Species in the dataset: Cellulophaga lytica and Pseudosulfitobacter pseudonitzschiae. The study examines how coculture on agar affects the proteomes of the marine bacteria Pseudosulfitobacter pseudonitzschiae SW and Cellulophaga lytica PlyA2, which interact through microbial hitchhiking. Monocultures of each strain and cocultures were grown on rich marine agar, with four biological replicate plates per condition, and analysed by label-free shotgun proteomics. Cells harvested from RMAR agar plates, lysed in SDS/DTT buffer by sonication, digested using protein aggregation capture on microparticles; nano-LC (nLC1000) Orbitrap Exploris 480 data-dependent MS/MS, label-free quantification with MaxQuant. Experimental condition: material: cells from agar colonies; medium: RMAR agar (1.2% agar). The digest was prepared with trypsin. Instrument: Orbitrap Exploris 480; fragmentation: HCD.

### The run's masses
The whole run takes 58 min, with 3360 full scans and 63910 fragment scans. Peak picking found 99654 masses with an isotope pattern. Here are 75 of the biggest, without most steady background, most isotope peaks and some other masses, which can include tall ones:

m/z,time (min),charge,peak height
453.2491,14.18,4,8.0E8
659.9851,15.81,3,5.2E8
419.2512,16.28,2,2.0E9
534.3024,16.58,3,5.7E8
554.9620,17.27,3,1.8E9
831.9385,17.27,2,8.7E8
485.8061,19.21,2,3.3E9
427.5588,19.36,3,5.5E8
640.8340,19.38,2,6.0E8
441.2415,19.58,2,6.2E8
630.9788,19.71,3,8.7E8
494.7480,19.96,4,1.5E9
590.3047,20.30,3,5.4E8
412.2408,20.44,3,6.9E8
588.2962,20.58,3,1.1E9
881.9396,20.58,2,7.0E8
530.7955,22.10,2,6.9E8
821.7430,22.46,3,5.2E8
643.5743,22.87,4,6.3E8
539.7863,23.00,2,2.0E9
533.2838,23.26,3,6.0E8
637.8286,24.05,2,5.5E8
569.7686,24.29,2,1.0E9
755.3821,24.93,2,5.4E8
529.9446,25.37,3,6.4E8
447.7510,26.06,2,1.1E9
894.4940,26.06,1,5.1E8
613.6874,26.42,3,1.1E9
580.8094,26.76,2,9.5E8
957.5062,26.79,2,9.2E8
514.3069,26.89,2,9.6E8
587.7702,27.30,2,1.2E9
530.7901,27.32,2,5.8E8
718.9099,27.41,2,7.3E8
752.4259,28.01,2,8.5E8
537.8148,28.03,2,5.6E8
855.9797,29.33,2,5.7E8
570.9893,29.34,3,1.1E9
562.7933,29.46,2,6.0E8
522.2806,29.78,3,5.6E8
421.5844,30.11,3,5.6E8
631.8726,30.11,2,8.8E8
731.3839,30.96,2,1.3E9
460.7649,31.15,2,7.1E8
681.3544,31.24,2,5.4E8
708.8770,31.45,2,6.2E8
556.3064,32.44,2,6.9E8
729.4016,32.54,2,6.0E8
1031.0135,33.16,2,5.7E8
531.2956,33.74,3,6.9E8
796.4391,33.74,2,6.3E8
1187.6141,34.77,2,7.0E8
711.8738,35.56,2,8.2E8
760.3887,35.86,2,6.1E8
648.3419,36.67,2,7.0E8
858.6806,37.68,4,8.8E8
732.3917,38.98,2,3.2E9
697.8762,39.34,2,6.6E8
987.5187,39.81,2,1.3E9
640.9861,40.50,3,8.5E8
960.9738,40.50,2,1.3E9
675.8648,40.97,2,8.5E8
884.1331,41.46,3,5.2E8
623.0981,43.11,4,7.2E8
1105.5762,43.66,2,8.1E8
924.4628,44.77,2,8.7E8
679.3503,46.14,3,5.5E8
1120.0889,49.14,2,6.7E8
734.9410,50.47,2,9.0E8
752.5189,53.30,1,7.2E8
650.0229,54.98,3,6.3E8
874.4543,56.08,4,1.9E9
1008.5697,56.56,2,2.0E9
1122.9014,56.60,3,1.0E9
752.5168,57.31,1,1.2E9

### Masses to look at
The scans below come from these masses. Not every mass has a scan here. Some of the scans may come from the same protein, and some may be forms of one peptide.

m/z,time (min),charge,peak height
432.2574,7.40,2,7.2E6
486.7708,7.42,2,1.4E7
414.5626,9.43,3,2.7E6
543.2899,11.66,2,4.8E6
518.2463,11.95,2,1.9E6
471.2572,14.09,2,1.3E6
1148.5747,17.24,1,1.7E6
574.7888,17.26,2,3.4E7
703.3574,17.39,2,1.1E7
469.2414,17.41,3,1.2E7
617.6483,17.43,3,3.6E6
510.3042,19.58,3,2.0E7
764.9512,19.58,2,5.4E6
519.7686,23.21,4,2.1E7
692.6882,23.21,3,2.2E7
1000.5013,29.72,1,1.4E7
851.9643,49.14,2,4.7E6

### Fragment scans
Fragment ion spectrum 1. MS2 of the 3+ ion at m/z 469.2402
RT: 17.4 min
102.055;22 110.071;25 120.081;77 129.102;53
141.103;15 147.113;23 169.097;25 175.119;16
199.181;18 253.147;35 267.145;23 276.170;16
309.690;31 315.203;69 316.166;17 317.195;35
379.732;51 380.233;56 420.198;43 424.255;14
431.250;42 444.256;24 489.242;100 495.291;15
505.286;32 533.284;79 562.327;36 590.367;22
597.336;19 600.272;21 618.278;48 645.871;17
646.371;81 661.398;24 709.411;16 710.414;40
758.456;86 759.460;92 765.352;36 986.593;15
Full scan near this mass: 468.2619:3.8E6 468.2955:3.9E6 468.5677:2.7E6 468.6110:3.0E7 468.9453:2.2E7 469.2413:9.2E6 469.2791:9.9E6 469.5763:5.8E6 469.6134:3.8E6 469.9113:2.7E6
Possible sequences:
* EKIAAQFEGDAAR, probability 90%
Source protein: Band 7 protein (Celly_1324, F0RHB0)
Fragment assignments: 175.12 -> y1+, 317.20 -> y3+, 489.24 -> y5+, 618.28 -> y6+, 765.35 -> y7+, 600.27 -> y6-H2O+, 424.26 -> b4-H2O+, 495.29 -> b5-H2O+, 102.06 -> a1+, 120.08 -> immonium F
Likely co-fragmented peptide: IPAHNIPAFKPAK (3+), giving 147.11 -> y1+, 315.20 -> y3+, 533.28 -> b5+, 590.37 -> y5+, 646.37 -> b6+, 661.40 -> y6+, 758.46 -> y7+

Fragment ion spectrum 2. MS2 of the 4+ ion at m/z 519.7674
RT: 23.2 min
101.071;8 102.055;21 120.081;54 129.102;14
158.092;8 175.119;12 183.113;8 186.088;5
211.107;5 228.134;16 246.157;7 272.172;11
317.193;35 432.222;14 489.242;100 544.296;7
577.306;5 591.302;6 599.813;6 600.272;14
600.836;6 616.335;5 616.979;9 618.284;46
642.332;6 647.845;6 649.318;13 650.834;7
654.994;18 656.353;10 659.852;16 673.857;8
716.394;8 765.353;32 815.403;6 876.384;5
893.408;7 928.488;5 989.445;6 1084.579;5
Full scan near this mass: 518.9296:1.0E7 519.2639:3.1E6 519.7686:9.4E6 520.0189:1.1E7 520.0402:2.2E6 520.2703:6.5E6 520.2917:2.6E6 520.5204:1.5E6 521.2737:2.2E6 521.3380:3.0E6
Compared with scan 1, this peptide measures about 670.34 Da heavier. Recurring here: that scan's y1+, y3+, y5+, y6+ and y7+.
Possible sequences:
* INASEREKIAAQFEGDAAR, probability 99%
Source protein: Band 7 protein (Celly_1324, F0RHB0)
Fragment assignments: 175.12 -> y1+, 246.16 -> y2+, 317.19 -> y3+, 432.22 -> y4+, 489.24 -> y5+, 618.28 -> y6+, 765.35 -> y7+, 893.41 -> y8+, 616.98 -> y17+++, 654.99 -> y18+++, 228.13 -> b2+, 928.49 -> b8+, 656.35 -> b12++, 158.09 -> y1-NH3+, 600.27 -> y6-H2O+, 876.38 -> y8-NH3+, 211.11 -> b2-NH3+, 647.85 -> b12-NH3++, 186.09 -> internal NA, 101.07 -> immonium Q, 102.06 -> immonium E, 120.08 -> immonium F

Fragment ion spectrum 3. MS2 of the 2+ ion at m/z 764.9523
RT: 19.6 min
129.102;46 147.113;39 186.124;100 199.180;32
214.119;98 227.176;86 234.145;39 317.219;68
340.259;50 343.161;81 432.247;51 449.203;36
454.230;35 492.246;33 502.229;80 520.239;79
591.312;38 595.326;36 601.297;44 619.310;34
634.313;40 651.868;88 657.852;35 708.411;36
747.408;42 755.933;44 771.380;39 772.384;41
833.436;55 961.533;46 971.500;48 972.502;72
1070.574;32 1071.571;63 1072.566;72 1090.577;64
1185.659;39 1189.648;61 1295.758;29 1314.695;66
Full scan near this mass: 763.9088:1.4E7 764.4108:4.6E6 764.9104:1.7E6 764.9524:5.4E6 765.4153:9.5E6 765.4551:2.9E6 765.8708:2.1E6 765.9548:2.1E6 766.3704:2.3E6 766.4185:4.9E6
Possible sequences:
* ILIVEKAKAEAESK, probability 99%
Source protein: Band 7 protein (Celly_1324, F0RHB0)
Fragment assignments: 147.11 -> y1+, 234.15 -> y2+, 833.44 -> y8+, 961.53 -> y9+, 1090.58 -> y10+, 1189.65 -> y11+, 595.33 -> y11++, 651.87 -> y12++, 708.41 -> y13++, 227.18 -> b2+, 340.26 -> b3+, 1295.76 -> b12+, 129.10 -> y1-H2O+, 1072.57 -> y10-H2O+, 199.18 -> a2+

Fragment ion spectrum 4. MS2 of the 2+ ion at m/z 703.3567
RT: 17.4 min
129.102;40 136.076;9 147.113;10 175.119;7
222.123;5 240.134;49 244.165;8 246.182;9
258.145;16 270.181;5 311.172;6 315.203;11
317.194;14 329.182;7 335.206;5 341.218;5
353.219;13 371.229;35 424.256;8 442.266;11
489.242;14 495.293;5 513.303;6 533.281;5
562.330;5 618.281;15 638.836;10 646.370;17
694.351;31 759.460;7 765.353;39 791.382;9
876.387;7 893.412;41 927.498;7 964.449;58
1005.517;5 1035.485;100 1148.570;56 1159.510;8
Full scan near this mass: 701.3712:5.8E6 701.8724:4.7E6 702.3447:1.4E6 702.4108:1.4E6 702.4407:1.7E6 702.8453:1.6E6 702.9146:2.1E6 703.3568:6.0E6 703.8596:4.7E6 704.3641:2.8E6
Same neutral mass as scan 1, in a different charge state and at about the same time. The peaks in common include scan 1's y1+, y3+, y5+, y6+ and y7+.
Possible sequences:
* EKIAAQFEGDAAR, probability 99%
Source protein: Band 7 protein (Celly_1324, F0RHB0)
Fragment assignments: 175.12 -> y1+, 317.19 -> y3+, 489.24 -> y5+, 618.28 -> y6+, 765.35 -> y7+, 893.41 -> y8+, 964.45 -> y9+, 1035.49 -> y10+, 1148.57 -> y11+, 638.84 -> y12++, 258.15 -> b2+, 371.23 -> b3+, 442.27 -> b4+, 513.30 -> b5+, 876.39 -> y8-NH3+, 240.13 -> b2-H2O+, 353.22 -> b3-H2O+, 424.26 -> b4-H2O+, 495.29 -> b5-H2O+, 694.35 -> precursor-H2O++

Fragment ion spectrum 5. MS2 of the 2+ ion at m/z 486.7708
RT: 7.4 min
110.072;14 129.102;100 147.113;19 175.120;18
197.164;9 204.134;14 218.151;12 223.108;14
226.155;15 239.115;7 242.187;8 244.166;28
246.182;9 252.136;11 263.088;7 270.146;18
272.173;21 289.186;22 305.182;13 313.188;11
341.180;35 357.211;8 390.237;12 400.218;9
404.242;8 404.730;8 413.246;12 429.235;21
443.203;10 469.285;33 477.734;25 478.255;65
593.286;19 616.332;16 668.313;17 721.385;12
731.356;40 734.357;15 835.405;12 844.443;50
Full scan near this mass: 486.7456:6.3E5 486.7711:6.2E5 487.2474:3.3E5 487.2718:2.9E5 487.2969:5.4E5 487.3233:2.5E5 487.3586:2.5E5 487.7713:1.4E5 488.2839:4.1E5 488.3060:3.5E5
Possible sequences:
* KLDKPKDE, probability 80%
* another sequence or form, probability 20%
Source protein: Band 7 protein (Celly_1324, F0RHB0), if the peptide is right
Fragment assignments: 263.09 -> y2+, 616.33 -> y5+, 731.36 -> y6+, 844.44 -> y7+, 242.19 -> b2+, 357.21 -> b3+, 413.25 -> b7++, 404.24 -> b7-H2O++, 404.73 -> b7-NH3++, 478.26 -> precursor-NH3++, 341.18 -> internal DKP

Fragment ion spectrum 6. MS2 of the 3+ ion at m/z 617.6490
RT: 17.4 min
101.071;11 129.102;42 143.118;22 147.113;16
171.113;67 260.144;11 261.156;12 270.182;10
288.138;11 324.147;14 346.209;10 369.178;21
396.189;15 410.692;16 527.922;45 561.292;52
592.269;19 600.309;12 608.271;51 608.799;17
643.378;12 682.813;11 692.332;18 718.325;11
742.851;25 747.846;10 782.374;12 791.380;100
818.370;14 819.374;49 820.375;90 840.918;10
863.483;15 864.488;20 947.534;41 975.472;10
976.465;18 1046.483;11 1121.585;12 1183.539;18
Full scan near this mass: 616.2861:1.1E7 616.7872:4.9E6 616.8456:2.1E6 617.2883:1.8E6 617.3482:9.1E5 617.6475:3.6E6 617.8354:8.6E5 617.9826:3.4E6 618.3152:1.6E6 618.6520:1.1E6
Possible sequences: unassigned

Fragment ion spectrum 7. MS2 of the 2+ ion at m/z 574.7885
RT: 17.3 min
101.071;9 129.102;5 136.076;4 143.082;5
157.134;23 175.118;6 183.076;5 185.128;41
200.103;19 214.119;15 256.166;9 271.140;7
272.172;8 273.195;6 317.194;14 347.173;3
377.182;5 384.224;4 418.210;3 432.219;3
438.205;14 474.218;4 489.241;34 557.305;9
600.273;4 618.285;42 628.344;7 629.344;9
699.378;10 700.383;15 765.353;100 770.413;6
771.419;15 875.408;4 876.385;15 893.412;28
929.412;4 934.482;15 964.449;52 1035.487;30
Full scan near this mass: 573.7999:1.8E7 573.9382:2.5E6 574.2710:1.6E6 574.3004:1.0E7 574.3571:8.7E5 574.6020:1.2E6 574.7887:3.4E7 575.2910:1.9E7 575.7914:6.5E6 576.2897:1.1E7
Relative to scan 1, the neutral mass is about 257.14 Da lighter. The peaks in common include scan 1's y1+, y3+, y5+, y6+ and y7+.
Possible sequences:
* IAAQFEGDAAR, probability 99%
Source protein: Band 7 protein (Celly_1324, F0RHB0)
Fragment assignments: 175.12 -> y1+, 317.19 -> y3+, 432.22 -> y4+, 489.24 -> y5+, 618.29 -> y6+, 765.35 -> y7+, 893.41 -> y8+, 964.45 -> y9+, 1035.49 -> y10+, 185.13 -> b2+, 256.17 -> b3+, 384.22 -> b4+, 600.27 -> y6-H2O+, 875.41 -> y8-H2O+, 876.39 -> y8-NH3+, 438.21 -> y8-H2O++, 474.22 -> y9-NH3++, 157.13 -> a2+, 143.08 -> internal AA, 200.10 -> internal AQ, 271.14 -> internal AAQ, 347.17 -> internal AQF, 418.21 -> internal AAQF, 101.07 -> immonium Q

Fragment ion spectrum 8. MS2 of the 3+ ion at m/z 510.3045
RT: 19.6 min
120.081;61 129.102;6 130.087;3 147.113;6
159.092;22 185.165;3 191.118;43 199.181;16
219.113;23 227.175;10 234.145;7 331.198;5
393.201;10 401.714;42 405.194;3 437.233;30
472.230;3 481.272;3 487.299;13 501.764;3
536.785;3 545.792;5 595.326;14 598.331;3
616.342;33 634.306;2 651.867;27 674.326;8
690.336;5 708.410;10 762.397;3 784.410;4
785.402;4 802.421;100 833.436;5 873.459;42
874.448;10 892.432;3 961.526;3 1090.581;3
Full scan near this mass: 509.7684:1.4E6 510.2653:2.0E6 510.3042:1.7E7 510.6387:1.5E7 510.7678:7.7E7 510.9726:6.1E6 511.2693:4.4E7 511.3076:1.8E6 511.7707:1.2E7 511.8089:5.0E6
Same neutral mass as scan 3, at another charge and at about the same time. Recurring here: scan 3's y1+, y2+, y8+, y9+, y10+, y11++, y12++ and y13++.
Possible sequences:
* ILIVEKAKAEAESK, probability 99%
Source protein: Band 7 protein (Celly_1324, F0RHB0)
Fragment assignments: 147.11 -> y1+, 234.15 -> y2+, 634.31 -> y6+, 762.40 -> y7+, 833.44 -> y8+, 961.53 -> y9+, 481.27 -> y9++, 1090.58 -> y10+, 545.79 -> y10++, 595.33 -> y11++, 651.87 -> y12++, 708.41 -> y13++, 227.18 -> b2+, 129.10 -> y1-H2O+, 130.09 -> y1-NH3+, 536.79 -> y10-H2O++, 199.18 -> a2+

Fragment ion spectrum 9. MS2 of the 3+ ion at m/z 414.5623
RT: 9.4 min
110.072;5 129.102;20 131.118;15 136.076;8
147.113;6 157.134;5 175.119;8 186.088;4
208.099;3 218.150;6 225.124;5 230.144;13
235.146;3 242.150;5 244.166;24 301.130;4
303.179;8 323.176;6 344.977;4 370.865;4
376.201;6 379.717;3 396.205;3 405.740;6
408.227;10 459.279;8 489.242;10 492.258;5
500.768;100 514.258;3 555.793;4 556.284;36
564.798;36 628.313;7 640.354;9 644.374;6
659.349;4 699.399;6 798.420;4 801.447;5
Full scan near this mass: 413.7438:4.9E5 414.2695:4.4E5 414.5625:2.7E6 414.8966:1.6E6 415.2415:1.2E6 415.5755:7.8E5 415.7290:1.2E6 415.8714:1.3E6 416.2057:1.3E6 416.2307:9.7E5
Possible sequences:
* LQGQGIADQRR, probability 99%
Source protein: Band 7 protein (Celly_1324, F0RHB0)
Fragment assignments: 175.12 -> y1+, 459.28 -> y3+, 230.14 -> y3++, 323.18 -> y5++, 379.72 -> y6++, 408.23 -> y7++, 500.77 -> y9++, 564.80 -> y10++, 242.15 -> b2+, 628.31 -> y5-NH3+, 798.42 -> y7-NH3+, 492.26 -> y9-NH3++, 555.79 -> y10-H2O++, 225.12 -> b2-NH3+, 186.09 -> internal QG

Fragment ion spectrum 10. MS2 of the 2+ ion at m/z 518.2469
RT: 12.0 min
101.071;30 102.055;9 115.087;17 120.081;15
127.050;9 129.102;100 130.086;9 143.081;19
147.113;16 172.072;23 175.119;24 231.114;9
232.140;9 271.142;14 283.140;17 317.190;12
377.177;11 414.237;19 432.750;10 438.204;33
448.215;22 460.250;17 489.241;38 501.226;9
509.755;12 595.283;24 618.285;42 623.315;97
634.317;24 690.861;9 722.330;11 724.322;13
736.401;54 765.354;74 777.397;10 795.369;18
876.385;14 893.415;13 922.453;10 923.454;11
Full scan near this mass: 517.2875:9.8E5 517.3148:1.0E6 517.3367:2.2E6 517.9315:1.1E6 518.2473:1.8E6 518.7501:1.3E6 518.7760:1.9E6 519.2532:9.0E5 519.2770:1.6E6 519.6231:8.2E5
Against scan 7, this peptide measures about 113.08 Da lighter. Shared peaks include scan 7's y1+, y3+, y5+, y6+, y7+ and y8+. Shifted by that mass: scan 7's b3+ to 143.08 (b2+ here), b4+ to 271.14 (b3+ here).
Possible sequences:
* AAQFEGDAAR, probability 99%
Source protein: Band 7 protein (Celly_1324, F0RHB0)
Fragment assignments: 175.12 -> y1+, 317.19 -> y3+, 489.24 -> y5+, 618.29 -> y6+, 765.35 -> y7+, 893.42 -> y8+, 143.08 -> b2+, 271.14 -> b3+, 876.39 -> y8-NH3+, 438.20 -> y8-H2O++, 115.09 -> a2+, 101.07 -> immonium Q, 102.06 -> immonium E, 120.08 -> immonium F

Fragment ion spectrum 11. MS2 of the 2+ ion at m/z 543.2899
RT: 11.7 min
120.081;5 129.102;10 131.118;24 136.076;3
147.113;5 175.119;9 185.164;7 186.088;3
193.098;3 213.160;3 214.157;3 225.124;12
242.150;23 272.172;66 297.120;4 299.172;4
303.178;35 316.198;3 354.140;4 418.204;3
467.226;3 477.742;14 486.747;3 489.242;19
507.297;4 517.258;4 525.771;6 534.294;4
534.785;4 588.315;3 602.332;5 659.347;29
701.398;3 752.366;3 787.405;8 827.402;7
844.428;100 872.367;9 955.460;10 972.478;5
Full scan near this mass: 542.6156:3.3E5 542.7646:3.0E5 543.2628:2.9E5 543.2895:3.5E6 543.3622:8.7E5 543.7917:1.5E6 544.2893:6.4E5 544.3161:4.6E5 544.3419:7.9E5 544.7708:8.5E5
Compared with scan 9, the neutral mass is about 156.10 Da lighter. The peaks in common include scan 9's b2+ and y1+. Shifted by that mass, divided by the ion's charge: scan 9's y3+ to 303.18 (y2+ here), y10++ to 486.75 (y9++ here).
Possible sequences:
* LQGQGIADQR, probability 99%
Source protein: Band 7 protein (Celly_1324, F0RHB0)
Fragment assignments: 175.12 -> y1+, 303.18 -> y2+, 418.20 -> y3+, 489.24 -> y4+, 602.33 -> y5+, 659.35 -> y6+, 787.41 -> y7+, 844.43 -> y8+, 972.48 -> y9+, 486.75 -> y9++, 242.15 -> b2+, 299.17 -> b3+, 827.40 -> y8-NH3+, 955.46 -> y9-NH3+, 477.74 -> y9-H2O++, 225.12 -> b2-NH3+, 467.23 -> b5-NH3+, 214.16 -> a2+, 186.09 -> internal QG

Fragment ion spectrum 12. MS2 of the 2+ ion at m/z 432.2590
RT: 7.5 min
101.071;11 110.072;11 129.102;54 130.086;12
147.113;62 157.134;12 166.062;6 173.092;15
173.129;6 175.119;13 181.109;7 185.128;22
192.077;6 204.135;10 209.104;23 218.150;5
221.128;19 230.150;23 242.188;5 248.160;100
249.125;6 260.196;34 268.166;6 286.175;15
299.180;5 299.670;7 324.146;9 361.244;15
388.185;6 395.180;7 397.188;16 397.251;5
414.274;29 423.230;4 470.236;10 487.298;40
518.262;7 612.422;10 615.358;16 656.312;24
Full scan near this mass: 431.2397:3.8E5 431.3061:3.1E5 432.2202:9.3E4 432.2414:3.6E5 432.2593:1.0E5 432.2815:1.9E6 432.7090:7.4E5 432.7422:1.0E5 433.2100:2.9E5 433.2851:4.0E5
Possible sequences: unknown

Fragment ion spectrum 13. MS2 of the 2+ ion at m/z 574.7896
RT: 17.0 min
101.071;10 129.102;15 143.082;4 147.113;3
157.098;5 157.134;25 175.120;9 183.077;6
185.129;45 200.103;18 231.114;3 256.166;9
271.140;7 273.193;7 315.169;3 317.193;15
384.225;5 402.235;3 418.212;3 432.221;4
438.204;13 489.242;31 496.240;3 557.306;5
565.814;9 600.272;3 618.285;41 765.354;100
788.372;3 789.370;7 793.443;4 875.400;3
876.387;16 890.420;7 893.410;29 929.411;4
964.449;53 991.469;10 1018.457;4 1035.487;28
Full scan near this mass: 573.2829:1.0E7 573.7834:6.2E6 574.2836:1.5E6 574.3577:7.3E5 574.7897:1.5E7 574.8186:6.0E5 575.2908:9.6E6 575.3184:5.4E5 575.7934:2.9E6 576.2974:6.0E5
The same precursor as scan 7 and at about the same time. Shared peaks include that scan's y3+, y4+, y5+, y6+, y7+, y8+, y9+ and y10+.
Possible sequences:
* IAAQFEGDAAR, probability 99%
Source protein: Band 7 protein (Celly_1324, F0RHB0)
Fragment assignments: 175.12 -> y1+, 317.19 -> y3+, 432.22 -> y4+, 489.24 -> y5+, 618.29 -> y6+, 765.35 -> y7+, 893.41 -> y8+, 964.45 -> y9+, 1035.49 -> y10+, 185.13 -> b2+, 256.17 -> b3+, 384.23 -> b4+, 600.27 -> y6-H2O+, 875.40 -> y8-H2O+, 876.39 -> y8-NH3+, 438.20 -> y8-H2O++, 1018.46 -> y10-NH3+, 157.13 -> a2+, 143.08 -> internal AA, 200.10 -> internal AQ, 271.14 -> internal AAQ, 418.21 -> internal AAQF, 101.07 -> immonium Q

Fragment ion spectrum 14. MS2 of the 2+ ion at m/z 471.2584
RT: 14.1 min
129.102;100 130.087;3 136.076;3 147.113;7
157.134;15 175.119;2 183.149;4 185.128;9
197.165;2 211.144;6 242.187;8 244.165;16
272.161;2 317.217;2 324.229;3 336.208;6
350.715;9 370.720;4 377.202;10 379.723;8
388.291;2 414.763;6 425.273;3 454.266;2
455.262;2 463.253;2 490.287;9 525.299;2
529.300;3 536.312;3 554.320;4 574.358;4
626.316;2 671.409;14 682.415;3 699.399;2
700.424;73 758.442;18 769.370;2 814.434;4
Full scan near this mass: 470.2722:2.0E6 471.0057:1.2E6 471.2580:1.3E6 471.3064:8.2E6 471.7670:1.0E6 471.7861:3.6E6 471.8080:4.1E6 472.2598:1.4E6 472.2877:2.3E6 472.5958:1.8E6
Possible sequences: unassigned
A peptide near this m/z would explain some peaks: ALSPADLKK (2+), giving 147.11 -> y1+, 185.13 -> b2+, 272.16 -> b3+, 388.29 -> y3+, 574.36 -> y5+, 671.41 -> y6+, 758.44 -> y7+

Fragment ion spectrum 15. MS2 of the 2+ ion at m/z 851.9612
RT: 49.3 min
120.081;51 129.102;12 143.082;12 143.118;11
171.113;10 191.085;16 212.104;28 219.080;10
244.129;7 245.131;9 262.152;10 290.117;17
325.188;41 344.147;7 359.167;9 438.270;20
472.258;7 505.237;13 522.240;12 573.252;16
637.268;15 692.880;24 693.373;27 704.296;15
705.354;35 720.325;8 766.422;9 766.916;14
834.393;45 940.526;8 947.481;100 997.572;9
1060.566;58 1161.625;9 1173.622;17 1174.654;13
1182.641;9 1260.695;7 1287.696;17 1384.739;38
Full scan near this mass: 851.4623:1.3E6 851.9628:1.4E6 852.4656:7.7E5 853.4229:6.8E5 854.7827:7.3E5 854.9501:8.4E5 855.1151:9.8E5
Possible sequences: unassigned

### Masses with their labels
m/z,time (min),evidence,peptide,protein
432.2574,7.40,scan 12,unassigned,-
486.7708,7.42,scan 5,KLDKPKDE (uncertain),"Band 7 protein (F0RHB0), if the peptide is right"
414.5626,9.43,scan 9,LQGQGIADQRR,Band 7 protein (F0RHB0)
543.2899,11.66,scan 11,LQGQGIADQR,Band 7 protein (F0RHB0)
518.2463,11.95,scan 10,AAQFEGDAAR,Band 7 protein (F0RHB0)
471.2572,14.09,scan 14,unassigned,-
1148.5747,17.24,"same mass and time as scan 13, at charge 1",IAAQFEGDAAR,Band 7 protein (F0RHB0)
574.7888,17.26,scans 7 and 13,IAAQFEGDAAR,Band 7 protein (F0RHB0)
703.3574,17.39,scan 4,EKIAAQFEGDAAR,Band 7 protein (F0RHB0)
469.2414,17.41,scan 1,EKIAAQFEGDAAR,Band 7 protein (F0RHB0)
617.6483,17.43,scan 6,unassigned,-
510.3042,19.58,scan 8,ILIVEKAKAEAESK,Band 7 protein (F0RHB0)
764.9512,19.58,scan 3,ILIVEKAKAEAESK,Band 7 protein (F0RHB0)
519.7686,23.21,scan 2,INASEREKIAAQFEGDAAR,Band 7 protein (F0RHB0)
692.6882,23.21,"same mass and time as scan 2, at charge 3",INASEREKIAAQFEGDAAR,Band 7 protein (F0RHB0)
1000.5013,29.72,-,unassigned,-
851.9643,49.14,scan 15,unassigned,-

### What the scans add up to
- Scans 1, 2, 3, 4, 7, 8, 9, 10, 11 and 13: 7 peptides of Band 7 protein (Celly_1324, F0RHB0). These scans cover residues 177-209 and 211-221 of its 319 residues. Scan 5 may belong here too.